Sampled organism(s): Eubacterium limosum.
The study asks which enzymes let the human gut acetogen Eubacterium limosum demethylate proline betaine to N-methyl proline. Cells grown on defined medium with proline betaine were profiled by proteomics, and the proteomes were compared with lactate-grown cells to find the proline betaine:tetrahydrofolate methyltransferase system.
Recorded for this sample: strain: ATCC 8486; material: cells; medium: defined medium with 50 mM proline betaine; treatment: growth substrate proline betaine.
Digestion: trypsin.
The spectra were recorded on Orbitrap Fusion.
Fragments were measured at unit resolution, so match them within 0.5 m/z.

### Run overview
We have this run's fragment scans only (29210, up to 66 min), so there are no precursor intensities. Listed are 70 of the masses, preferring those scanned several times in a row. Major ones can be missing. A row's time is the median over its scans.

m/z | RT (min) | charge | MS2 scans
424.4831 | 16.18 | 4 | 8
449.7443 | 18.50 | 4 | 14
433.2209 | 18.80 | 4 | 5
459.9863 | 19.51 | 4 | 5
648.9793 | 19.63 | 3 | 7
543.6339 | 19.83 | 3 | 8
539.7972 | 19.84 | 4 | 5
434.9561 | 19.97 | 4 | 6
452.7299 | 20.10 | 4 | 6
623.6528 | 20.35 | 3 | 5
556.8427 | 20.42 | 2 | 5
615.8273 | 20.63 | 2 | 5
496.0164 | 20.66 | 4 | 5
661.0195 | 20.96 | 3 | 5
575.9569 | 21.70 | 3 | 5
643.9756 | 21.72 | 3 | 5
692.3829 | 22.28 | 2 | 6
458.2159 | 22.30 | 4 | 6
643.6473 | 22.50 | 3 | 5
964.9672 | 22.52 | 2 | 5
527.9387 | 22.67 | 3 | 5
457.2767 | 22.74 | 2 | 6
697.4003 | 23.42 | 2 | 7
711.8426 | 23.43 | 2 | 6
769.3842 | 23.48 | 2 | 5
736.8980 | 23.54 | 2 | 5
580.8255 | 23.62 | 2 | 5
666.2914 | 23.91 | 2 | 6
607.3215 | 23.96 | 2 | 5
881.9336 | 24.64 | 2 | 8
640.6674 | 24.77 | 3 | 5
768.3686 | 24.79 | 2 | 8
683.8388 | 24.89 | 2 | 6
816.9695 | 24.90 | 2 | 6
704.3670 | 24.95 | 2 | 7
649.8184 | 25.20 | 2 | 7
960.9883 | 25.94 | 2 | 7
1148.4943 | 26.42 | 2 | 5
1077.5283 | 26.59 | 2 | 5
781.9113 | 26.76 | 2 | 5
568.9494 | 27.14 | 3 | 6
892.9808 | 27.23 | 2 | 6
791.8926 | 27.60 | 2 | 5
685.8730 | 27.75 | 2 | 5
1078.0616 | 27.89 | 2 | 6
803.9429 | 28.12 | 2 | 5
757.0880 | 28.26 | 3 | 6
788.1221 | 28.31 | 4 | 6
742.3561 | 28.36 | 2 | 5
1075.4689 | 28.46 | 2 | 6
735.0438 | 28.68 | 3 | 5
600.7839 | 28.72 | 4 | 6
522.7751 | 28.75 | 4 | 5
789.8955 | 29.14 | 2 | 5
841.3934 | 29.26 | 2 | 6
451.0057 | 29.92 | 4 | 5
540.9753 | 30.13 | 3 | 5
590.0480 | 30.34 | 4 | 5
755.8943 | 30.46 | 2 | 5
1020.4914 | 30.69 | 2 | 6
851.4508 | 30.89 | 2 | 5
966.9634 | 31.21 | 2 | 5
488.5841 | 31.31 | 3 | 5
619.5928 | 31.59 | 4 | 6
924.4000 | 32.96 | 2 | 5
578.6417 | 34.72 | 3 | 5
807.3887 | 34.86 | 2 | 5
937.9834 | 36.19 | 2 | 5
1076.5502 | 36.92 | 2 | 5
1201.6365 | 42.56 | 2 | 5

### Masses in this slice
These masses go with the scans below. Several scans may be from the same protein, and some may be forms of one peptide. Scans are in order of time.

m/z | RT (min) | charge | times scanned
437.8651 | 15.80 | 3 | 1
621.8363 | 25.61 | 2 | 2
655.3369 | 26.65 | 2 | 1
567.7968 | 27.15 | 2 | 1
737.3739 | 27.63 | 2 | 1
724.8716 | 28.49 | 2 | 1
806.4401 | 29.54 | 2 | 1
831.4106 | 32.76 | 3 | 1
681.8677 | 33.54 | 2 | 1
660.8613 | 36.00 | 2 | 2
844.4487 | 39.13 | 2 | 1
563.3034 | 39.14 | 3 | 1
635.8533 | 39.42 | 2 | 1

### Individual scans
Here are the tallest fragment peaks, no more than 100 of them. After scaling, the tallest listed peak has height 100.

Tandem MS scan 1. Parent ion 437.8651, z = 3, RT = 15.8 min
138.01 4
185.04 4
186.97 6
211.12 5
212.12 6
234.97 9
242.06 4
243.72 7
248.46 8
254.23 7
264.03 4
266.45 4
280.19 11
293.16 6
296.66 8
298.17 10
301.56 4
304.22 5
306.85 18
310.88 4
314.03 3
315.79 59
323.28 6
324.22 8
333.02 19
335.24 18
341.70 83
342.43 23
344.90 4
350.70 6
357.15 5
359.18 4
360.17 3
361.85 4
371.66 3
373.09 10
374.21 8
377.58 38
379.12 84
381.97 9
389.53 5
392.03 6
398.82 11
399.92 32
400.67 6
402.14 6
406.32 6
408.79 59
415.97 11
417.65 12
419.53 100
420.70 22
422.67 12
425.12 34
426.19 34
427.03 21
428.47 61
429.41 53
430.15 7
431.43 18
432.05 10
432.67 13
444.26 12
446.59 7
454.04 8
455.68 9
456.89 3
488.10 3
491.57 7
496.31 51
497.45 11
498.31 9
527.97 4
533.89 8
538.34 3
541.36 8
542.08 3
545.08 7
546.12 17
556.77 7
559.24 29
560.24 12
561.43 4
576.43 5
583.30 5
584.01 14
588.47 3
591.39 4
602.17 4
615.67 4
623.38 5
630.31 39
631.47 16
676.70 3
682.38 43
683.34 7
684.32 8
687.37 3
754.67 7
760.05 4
Top candidate: TRDDAAGEAYDK (firm, 99%)
Interpreted peaks:
280.19,b(5) 2+
306.85,b(6)-H2O 2+
315.79,b(6) 2+
335.24,b(7)-H2O 2+
341.70,y(6) 2+
373.09,b(3)
377.58,y(7) 2+
399.92,b(8)-H2O 2+
408.79,b(8) 2+
425.12,y(3)
432.05,parent-H2O 3+
444.26,b(9) 2+
496.31,y(4)
497.45,y(4) 13C
559.24,b(5)
560.24,b(5) 13C
630.31,b(6)
631.47,b(6) 13C
682.38,y(6)
683.34,y(6) 13C
687.37,b(7)

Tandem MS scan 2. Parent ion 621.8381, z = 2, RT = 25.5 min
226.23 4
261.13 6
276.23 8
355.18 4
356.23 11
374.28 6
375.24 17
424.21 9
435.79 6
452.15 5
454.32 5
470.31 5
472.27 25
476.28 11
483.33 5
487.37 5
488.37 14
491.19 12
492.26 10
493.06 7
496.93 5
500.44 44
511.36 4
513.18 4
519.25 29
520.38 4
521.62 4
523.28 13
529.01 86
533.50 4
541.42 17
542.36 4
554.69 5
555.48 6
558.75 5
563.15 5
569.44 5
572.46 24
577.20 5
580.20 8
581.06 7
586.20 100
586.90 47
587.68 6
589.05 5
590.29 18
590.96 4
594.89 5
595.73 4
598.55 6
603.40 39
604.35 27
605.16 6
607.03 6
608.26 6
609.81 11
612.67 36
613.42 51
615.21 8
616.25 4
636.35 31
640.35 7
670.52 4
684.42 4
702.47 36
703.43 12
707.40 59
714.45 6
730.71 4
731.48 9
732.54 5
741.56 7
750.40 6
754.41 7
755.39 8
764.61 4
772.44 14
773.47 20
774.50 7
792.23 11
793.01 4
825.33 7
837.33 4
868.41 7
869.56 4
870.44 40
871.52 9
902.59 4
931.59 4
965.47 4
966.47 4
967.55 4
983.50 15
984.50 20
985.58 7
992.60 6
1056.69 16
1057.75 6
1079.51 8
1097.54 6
Top candidate: VSGPEAVDIVTR (firm, 99%)
Interpreted peaks:
226.23,b(3)-H2O
276.23,y(2)
375.24,y(3)
488.37,y(4)
500.44,y(9) 2+
523.28,b(6)-H2O
529.01,y(10) 2+
541.42,b(6)
542.36,b(6) 13C
572.46,y(11) 2+
603.40,y(5)
612.67,parent-H2O 2+
640.35,b(7)
684.42,y(6)-H2O
702.47,y(6)
703.43,y(6) 13C
755.39,b(8)
773.47,y(7)
774.50,y(7) 13C
868.41,b(9)
869.56,b(9) 13C
902.59,y(8)
967.55,b(10)
1056.69,y(10)
1057.75,y(10) 13C

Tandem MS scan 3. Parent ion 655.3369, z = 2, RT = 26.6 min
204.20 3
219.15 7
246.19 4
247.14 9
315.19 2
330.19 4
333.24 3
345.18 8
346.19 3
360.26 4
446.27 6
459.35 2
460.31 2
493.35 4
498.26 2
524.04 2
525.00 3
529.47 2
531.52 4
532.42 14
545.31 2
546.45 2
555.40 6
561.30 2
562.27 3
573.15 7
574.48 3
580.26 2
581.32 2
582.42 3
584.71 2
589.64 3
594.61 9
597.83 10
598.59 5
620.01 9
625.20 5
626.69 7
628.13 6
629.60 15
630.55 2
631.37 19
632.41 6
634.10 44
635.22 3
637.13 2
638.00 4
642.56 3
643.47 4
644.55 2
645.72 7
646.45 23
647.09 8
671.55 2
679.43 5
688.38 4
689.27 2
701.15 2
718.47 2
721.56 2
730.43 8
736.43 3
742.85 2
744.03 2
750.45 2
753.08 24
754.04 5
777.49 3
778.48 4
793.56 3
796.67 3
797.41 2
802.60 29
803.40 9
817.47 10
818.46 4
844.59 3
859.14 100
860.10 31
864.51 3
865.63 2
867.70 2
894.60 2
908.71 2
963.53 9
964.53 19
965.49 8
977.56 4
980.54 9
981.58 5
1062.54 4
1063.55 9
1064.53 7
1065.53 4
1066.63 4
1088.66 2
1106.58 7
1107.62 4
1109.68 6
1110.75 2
Top candidate: SLEYSVGQLEGK (firm, 99%)
Interpreted peaks:
204.20,y(2)
315.19,y(3)-H2O
330.19,b(3)
333.24,y(3)
446.27,y(4)
493.35,b(4)
562.27,b(5)-H2O
574.48,y(5)
580.26,b(5)
631.37,y(6)
632.41,y(6) 13C
646.45,parent-H2O 2+
679.43,b(6)
730.43,y(7)
736.43,b(7)
817.47,y(8)
818.46,y(8) 13C
864.51,b(8)
963.53,y(9)-NH3
977.56,b(9)
980.54,y(9)
981.58,y(9) 13C
1106.58,b(10)
1107.62,b(10) 13C
1109.68,y(10)
1110.75,y(10) 13C

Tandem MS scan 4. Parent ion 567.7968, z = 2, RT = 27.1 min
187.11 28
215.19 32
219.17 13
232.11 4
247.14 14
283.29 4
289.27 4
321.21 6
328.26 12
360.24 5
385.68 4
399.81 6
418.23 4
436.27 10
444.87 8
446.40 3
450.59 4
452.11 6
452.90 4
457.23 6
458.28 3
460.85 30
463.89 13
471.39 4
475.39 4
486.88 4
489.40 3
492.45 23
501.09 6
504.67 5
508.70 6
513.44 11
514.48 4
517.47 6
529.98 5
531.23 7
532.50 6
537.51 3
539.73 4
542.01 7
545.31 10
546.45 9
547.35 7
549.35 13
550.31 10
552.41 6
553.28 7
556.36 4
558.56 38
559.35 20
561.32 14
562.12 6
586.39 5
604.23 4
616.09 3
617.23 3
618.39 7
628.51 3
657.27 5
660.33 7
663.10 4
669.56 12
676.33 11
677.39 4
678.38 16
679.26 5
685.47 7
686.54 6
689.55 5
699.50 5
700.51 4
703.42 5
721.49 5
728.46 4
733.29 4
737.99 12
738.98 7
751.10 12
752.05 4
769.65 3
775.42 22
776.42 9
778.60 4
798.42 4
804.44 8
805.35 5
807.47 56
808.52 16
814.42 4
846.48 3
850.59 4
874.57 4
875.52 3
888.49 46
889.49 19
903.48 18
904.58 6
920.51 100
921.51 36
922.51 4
Top candidate: TLIEELDSSK (firm, 99%)
Interpreted peaks:
187.11,a(2)
215.19,b(2)
321.21,y(3)
328.26,b(3)
418.23,y(4)-H2O
436.27,y(4)
457.23,b(4)
460.85,y(8) 2+
549.35,y(5)
558.56,parent-H2O 2+
586.39,b(5)
660.33,y(6)-H2O
678.38,y(6)
679.26,y(6) 13C
699.50,b(6)
807.47,y(7)
808.52,y(7) 13C
814.42,b(7)
903.48,y(8)-NH3
904.58,y(8)-NH3 13C
920.51,y(8)
921.51,y(8) 13C

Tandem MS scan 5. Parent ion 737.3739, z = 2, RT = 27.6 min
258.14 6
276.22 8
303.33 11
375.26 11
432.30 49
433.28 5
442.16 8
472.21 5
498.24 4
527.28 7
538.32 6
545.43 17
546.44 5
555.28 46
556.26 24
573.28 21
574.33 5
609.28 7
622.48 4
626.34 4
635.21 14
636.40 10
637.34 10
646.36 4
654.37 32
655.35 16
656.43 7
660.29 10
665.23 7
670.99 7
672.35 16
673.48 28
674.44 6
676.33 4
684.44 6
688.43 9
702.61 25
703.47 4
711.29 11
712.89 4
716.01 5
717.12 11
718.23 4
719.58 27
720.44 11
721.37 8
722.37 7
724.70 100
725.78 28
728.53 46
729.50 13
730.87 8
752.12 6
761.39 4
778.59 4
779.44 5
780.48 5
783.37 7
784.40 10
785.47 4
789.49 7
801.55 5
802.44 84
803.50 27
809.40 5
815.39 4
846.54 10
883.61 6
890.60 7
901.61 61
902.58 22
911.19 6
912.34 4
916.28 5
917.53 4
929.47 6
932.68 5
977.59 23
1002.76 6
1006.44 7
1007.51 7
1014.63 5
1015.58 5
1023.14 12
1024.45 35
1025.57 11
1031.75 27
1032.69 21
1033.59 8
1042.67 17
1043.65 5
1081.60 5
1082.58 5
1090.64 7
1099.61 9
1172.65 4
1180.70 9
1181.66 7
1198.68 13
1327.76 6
Top candidate: ETDNLVEQIGVEK (firm, 99%)
Interpreted peaks:
258.14,y(2)-H2O
276.22,y(2)
375.26,y(3)
432.30,y(4)
433.28,y(4) 13C
442.16,b(4)-H2O
545.43,y(5)
546.44,y(5) 13C
555.28,b(5)-H2O
573.28,b(5)
574.33,b(5) 13C
622.48,y(11) 2+
654.37,b(6)-H2O
672.35,b(6)
673.48,y(6)
674.44,y(6) 13C
728.53,parent-H2O 2+
783.37,b(7)-H2O
784.40,b(7)-NH3
801.55,b(7)
802.44,y(7)
803.50,y(7) 13C
883.61,y(8)-H2O
901.61,y(8)
902.58,y(8) 13C
929.47,b(8)
1014.63,y(9)
1042.67,b(9)
1043.65,b(9) 13C
1081.60,b(10)-H2O
1099.61,b(10)
1180.70,b(11)-H2O
1198.68,b(11)

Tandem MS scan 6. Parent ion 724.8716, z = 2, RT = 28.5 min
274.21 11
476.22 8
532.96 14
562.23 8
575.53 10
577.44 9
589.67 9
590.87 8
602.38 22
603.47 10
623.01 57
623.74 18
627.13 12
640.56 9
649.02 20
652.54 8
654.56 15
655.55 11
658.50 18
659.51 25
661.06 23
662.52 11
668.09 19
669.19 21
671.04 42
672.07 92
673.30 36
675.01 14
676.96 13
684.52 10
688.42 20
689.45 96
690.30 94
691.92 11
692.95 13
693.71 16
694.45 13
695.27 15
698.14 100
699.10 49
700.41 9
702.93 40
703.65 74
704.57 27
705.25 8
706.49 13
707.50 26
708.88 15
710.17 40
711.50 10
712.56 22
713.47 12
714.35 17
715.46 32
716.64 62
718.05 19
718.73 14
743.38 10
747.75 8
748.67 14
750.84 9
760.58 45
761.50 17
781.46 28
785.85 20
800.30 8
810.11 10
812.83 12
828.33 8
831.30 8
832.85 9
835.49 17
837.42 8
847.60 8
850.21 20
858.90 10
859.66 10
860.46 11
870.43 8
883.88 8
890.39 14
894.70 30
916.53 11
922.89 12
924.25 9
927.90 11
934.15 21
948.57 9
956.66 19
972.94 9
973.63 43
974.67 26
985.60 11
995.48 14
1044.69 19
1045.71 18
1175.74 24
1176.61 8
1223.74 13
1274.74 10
Top candidate: IC[Carbamidomethyl]MAGGVSANSLLR (firm, 99%)
Interpreted peaks:
274.21,b(2)
476.22,b(4)
602.38,y(5)
603.47,y(5) 13C
689.45,b(7)
715.46,parent-H2O 2+
760.58,y(7)
761.50,y(7) 13C
847.60,b(9)
859.66,y(8)
916.53,y(9)
973.63,y(10)
974.67,y(10) 13C
1044.69,y(11)
1175.74,y(12)
1176.61,y(12) 13C
1274.74,b(13)

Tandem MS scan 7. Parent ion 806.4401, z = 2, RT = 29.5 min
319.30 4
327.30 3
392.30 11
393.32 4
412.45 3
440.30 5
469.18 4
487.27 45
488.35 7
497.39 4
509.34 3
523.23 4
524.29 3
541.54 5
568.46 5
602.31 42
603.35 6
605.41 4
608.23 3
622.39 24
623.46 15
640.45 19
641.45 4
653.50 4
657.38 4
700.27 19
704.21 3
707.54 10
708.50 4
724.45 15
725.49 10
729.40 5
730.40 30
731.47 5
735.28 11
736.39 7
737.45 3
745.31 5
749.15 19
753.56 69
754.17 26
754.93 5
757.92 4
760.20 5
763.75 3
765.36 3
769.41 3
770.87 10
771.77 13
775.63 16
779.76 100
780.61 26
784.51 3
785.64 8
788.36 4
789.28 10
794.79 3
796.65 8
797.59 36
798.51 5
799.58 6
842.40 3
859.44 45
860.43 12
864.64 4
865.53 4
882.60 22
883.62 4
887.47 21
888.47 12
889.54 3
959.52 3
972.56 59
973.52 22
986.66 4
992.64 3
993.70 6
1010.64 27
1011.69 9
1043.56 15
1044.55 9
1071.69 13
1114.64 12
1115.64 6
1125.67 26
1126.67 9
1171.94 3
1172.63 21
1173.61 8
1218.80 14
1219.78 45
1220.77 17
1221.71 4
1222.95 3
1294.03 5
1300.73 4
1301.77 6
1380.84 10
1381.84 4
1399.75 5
Top candidate: IVNITVLEQDPASGR (firm, 99%)
Interpreted peaks:
319.30,y(3)
327.30,b(3)
440.30,b(4)
487.27,y(5)
488.35,y(5) 13C
602.31,y(6)
603.35,y(6) 13C
622.39,b(6)-H2O
640.45,b(6)
641.45,b(6) 13C
730.40,y(7)
731.47,y(7) 13C
753.56,b(7)
797.59,parent-H2O 2+
842.40,y(8)-NH3
859.44,y(8)
860.43,y(8) 13C
864.64,b(8)-H2O
865.53,b(8)-NH3
882.60,b(8)
883.62,b(8) 13C
972.56,y(9)
973.52,y(9) 13C
992.64,b(9)-H2O
993.70,b(9)-NH3
1010.64,b(9)
1011.69,b(9) 13C
1071.69,y(10)
1125.67,b(10)
1126.67,b(10) 13C
1172.63,y(11)
1173.61,y(11) 13C
1380.84,b(13)
1399.75,y(13)

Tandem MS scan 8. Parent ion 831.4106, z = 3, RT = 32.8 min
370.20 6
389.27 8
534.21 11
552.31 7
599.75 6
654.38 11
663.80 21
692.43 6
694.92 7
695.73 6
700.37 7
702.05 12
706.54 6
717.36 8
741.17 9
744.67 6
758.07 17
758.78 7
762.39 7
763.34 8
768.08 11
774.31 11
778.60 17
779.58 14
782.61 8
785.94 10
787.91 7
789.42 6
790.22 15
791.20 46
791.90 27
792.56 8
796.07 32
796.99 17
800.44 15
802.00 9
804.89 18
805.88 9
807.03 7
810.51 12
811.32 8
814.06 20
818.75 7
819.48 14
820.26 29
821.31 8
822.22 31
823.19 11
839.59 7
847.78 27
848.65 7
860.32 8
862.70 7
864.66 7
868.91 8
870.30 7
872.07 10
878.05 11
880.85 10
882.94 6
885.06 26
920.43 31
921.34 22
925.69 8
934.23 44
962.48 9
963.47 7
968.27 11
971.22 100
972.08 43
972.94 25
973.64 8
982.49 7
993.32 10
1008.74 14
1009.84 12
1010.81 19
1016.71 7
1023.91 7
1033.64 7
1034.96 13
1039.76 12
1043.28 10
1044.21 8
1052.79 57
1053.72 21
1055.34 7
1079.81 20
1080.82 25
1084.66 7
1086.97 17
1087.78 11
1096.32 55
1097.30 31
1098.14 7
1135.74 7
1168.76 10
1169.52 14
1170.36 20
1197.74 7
Top candidate: GPFSYTAEDVVEINC[Carbamidomethyl]HGGIVSLK (firm, 99%)
Interpreted peaks:
389.27,b(4)
534.21,b(5)-H2O or b(10) 2+
552.31,b(5)
663.80,y(12) 2+
792.56,y(8)-H2O
810.51,y(8)
811.32,y(8) 13C
885.06,y(16) 2+
920.43,y(17) 2+
968.27,b(9)
971.22,y(18) 2+
1052.79,y(19) 2+
1084.66,y(10)
1096.32,y(20) 2+
1169.52,y(21) 2+
1197.74,y(11)

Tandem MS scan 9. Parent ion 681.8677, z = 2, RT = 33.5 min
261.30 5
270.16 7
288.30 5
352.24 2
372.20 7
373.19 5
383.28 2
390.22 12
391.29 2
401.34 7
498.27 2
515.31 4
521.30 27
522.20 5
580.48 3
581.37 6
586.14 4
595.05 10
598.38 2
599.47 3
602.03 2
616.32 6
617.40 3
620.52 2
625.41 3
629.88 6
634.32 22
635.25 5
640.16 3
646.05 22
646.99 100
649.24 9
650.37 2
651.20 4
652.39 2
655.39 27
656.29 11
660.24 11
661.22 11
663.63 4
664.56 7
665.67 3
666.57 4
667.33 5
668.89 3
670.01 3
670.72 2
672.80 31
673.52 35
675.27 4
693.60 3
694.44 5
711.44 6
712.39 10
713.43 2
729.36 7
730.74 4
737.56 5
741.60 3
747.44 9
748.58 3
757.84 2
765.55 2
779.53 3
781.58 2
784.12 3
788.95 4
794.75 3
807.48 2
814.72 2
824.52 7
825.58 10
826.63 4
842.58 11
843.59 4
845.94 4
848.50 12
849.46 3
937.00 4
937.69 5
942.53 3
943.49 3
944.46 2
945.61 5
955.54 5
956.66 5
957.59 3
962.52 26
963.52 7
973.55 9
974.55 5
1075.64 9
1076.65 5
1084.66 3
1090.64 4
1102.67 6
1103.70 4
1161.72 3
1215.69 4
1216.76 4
Top candidate: SSLLNTLLMENK (firm, 99%)
Interpreted peaks:
261.30,y(2)
270.16,b(3)-H2O
372.20,y(3)-H2O
383.28,b(4)-H2O
390.22,y(3)
391.29,y(3) 13C
401.34,b(4)
498.27,b(5)-NH3
515.31,b(5)
521.30,y(4)
522.20,y(4) 13C
595.05,y(10) 2+
598.38,b(6)-H2O
634.32,y(5)
635.25,y(5) 13C
672.80,parent-H2O 2+
711.44,b(7)-H2O
712.39,b(7)-NH3
713.43,b(7)-NH3 13C
747.44,y(6)
748.58,y(6) 13C
824.52,b(8)-H2O
825.58,b(8)-NH3
826.63,b(8)-NH3 13C
842.58,b(8)
843.59,b(8) 13C
848.50,y(7)
849.46,y(7) 13C
955.54,b(9)-H2O
962.52,y(8)
963.52,y(8) 13C
973.55,b(9)
974.55,b(9) 13C
1075.64,y(9)
1076.65,y(9) 13C
1084.66,b(10)-H2O
1102.67,b(10)
1103.70,b(10) 13C

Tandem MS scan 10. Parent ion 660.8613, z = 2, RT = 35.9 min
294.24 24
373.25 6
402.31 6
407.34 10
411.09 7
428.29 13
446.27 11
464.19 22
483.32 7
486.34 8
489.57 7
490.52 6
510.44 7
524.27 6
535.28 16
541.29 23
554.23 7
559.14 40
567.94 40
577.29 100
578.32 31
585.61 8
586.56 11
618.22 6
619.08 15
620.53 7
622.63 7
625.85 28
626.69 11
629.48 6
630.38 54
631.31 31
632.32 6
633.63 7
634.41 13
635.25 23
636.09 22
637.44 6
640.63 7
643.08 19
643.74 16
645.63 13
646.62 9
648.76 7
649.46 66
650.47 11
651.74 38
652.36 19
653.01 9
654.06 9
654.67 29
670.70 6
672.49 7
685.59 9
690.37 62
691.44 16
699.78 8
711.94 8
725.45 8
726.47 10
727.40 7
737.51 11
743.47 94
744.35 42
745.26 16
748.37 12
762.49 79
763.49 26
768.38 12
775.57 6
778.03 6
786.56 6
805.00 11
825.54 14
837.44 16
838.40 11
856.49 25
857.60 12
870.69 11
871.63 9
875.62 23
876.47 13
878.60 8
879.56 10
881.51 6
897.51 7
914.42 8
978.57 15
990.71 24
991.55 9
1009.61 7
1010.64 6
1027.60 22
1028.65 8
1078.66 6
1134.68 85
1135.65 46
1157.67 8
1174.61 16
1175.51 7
Top candidate: SVGSDIINQIFK (firm, 99%)
Interpreted peaks:
294.24,y(2)
407.34,y(3)
428.29,b(5)-H2O
446.27,b(5)
535.28,y(4)
541.29,b(6)-H2O
567.94,y(10) 2+
649.46,y(5)
650.47,y(5) 13C
651.74,parent-H2O 2+
672.49,b(7)
762.49,y(6)
763.49,y(6) 13C
768.38,b(8)-H2O
786.56,b(8)
875.62,y(7)
876.47,y(7) 13C
897.51,b(9)-NH3
914.42,b(9)
990.71,y(8)
991.55,y(8) 13C
1009.61,b(10)-H2O
1027.60,b(10)
1028.65,b(10) 13C
1134.68,y(10)
1135.65,y(10) 13C
1157.67,b(11)-NH3
1174.61,b(11)
1175.51,b(11) 13C

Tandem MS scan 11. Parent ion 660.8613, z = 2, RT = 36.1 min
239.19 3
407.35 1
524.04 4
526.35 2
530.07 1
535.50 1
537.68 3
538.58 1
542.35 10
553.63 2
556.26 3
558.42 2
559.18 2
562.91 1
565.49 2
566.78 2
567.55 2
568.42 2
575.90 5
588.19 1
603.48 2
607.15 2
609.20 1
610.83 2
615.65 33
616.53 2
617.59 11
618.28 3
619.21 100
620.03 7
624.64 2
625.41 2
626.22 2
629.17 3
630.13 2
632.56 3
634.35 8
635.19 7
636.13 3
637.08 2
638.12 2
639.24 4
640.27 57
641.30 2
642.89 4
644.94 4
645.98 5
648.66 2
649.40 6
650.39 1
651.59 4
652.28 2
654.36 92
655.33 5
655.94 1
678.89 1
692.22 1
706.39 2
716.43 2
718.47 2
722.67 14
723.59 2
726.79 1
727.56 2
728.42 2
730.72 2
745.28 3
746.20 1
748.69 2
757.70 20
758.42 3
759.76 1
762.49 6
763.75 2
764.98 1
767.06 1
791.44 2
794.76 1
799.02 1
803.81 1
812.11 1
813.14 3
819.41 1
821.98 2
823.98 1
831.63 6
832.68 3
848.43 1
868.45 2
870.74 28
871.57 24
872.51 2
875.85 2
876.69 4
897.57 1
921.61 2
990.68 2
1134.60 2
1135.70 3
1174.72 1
The same precursor as scan 10 and at about the same time. Recurring here: that scan's y(5), y(6) and y(10).
Top candidate: SVGSDIINQIFK (firm, 99%)
Interpreted peaks:
559.18,b(6)
617.59,y(11) 2+
649.40,y(5)
650.39,y(5) 13C
654.36,b(7)-H2O
655.33,b(7)-H2O 13C
758.42,a(8)
762.49,y(6)
1134.60,y(10)

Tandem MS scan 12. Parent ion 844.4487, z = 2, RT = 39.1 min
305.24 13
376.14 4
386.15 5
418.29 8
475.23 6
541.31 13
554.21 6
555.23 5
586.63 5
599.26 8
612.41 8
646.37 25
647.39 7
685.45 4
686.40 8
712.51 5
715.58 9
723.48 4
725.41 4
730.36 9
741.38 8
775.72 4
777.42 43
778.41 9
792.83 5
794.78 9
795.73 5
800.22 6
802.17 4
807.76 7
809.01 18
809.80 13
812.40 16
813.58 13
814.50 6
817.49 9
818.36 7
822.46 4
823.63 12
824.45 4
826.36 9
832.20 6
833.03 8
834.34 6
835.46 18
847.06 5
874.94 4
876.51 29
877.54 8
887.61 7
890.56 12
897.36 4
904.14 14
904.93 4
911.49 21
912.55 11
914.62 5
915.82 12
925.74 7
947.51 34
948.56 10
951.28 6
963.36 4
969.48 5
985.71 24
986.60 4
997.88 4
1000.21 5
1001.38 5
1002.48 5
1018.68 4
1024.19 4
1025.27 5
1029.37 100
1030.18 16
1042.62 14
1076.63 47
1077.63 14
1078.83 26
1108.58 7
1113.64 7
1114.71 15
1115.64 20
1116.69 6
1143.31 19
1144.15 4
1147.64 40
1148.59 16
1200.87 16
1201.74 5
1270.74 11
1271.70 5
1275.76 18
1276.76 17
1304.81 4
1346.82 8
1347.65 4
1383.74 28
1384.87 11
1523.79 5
Top candidate: LDLAQAEAVMDIISAK (firm, 99%)
Interpreted peaks:
305.24,y(3)
418.29,y(4)
541.31,b(5)
612.41,b(6)
646.37,y(6)
647.39,y(6) 13C
723.48,b(7)-H2O
730.36,y(14) 2+
741.38,b(7)
777.42,y(7)
778.41,y(7) 13C
812.40,b(8)
835.46,parent-H2O 2+
876.51,y(8)
877.54,y(8) 13C
911.49,b(9)
912.55,b(9) 13C
947.51,y(9)
948.56,y(9) 13C
1042.62,b(10)
1076.63,y(10)
1077.63,y(10) 13C
1147.64,y(11)
1148.59,y(11) 13C
1270.74,b(12)
1271.70,b(12) 13C
1275.76,y(12)
1276.76,y(12) 13C
1346.82,y(13)
1347.65,y(13) 13C
1383.74,b(13)
1384.87,b(13) 13C
1523.79,b(15)-H2O

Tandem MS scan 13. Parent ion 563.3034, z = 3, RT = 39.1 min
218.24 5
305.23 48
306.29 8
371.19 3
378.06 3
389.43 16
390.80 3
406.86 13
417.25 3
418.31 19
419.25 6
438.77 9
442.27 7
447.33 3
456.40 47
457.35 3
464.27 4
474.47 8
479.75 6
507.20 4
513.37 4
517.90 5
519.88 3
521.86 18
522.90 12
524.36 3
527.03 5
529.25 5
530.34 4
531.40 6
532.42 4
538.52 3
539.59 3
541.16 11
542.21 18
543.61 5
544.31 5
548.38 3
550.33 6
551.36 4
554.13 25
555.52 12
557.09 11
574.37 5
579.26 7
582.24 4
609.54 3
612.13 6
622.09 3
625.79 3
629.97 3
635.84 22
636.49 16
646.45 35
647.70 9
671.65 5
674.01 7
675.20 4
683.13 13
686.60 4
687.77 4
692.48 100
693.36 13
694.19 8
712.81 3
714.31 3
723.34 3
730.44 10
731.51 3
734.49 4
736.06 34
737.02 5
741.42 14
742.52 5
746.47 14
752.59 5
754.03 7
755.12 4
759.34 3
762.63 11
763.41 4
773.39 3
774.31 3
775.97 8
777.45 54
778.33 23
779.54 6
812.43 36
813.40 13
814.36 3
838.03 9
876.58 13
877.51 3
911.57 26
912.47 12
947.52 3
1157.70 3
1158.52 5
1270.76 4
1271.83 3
Same neutral mass as scan 12, in a different charge state and at about the same time. The peaks in common include that scan's b(12), y(3), y(4), y(6), y(7), y(8), y(9) and y(14) 2+.
Top candidate: LDLAQAEAVMDIISAK (firm, 99%)
Interpreted peaks:
218.24,y(2)
305.23,y(3)
389.43,y(7) 2+
406.86,b(8) 2+
418.31,y(4)
419.25,y(4) 13C
438.77,y(8) 2+
456.40,b(9) 2+
474.47,y(9) 2+
521.86,b(10) 2+
524.36,b(5)-NH3
531.40,y(5)
574.37,y(11) 2+
635.84,b(12) 2+
646.45,y(6)
674.01,y(13) 2+
692.48,b(13) 2+
730.44,y(14) 2+
736.06,b(14) 2+
741.42,b(7)
742.52,b(7) 13C
762.63,b(15)-H2O 2+
777.45,y(7)
778.33,y(7) 13C
812.43,b(8)
813.40,b(8) 13C
876.58,y(8)
877.51,y(8) 13C
911.57,b(9)
912.47,b(9) 13C
947.52,y(9)
1157.70,b(11)
1270.76,b(12)
1271.83,b(12) 13C

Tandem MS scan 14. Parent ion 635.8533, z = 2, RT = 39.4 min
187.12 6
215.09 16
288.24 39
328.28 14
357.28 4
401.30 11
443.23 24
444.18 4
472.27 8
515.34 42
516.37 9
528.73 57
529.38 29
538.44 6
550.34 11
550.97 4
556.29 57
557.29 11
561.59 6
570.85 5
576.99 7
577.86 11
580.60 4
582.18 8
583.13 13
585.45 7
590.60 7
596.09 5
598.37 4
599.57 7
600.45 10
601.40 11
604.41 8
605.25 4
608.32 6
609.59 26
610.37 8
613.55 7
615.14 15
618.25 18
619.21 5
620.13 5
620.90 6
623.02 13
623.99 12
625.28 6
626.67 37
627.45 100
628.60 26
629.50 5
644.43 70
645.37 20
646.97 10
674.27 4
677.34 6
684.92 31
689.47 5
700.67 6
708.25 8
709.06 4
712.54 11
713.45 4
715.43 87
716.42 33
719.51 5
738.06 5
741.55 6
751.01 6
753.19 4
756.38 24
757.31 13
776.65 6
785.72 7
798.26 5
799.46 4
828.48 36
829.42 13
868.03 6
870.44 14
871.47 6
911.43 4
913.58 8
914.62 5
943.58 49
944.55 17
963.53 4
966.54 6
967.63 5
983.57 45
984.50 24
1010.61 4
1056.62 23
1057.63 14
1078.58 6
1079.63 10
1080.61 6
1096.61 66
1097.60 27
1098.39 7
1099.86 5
Top candidate: DVLDLAENILR (firm, 99%)
Interpreted peaks:
187.12,a(2)
215.09,b(2)
288.24,y(2)
328.28,b(3)
401.30,y(3)
443.23,b(4)
444.18,b(4) 13C
472.27,y(8) 2+
515.34,y(4)
516.37,y(4) 13C
528.73,y(9) 2+
556.29,b(5)
557.29,b(5) 13C
626.67,parent-H2O 2+
644.43,y(5)
645.37,y(5) 13C
715.43,y(6)
716.42,y(6) 13C
756.38,b(7)
757.31,b(7) 13C
828.48,y(7)
829.42,y(7) 13C
870.44,b(8)
871.47,b(8) 13C
943.58,y(8)
944.55,y(8) 13C
966.54,b(9)-NH3
967.63,b(9)-NH3 13C
983.57,b(9)
984.50,b(9) 13C
1056.62,y(9)
1057.63,y(9) 13C
1078.58,b(10)-H2O
1079.63,b(10)-NH3
1080.61,b(10)-NH3 13C
1096.61,b(10)
1097.60,b(10) 13C

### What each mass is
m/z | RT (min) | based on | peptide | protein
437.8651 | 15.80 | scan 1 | TRDDAAGEAYDK | tsaD
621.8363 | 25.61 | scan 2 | VSGPEAVDIVTR | mnmE
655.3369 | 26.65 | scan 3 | SLEYSVGQLEGK | mnmE
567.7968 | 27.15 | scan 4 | TLIEELDSSK | mnmE
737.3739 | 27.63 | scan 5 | ETDNLVEQIGVEK | mnmE
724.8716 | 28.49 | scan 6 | IC[Carbamidomethyl]MAGGVSANSLLR | tsaD
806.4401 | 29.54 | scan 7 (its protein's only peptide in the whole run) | IVNITVLEQDPASGR | SipW-cognate class signal peptide (A0A6N3BF52) (rests on one peptide)
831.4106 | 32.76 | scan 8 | GPFSYTAEDVVEINC[Carbamidomethyl]HGGIVSLK | mnmE
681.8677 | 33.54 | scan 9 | SSLLNTLLMENK | mnmE
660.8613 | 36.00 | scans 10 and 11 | SVGSDIINQIFK | mnmE
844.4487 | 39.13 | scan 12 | LDLAQAEAVMDIISAK | mnmE
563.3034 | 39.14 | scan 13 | LDLAQAEAVMDIISAK | mnmE
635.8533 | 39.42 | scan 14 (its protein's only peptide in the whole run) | DVLDLAENILR | GGDEF domain-containing protein (A0AAC9W3X0) (rests on one peptide)

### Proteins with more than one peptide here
- Scans 1 and 6: 2 peptides of tRNA N6-adenosine threonylcarbamoyltransferase (tsaD, A0AAC9QV94). These scans cover residues 157-168 and 265-278 of its 336 residues.
- Scans 2, 3, 4, 5, 8, 9, 10, 11, 12 and 13: 8 peptides of tRNA modification GTPase MnmE (mnmE, A0AAC9QRX1). These scans cover residues 28-39, 81-103, 132-147, 151-162, 241-252, 287-299, 326-335 and 441-452 of its 458 residues.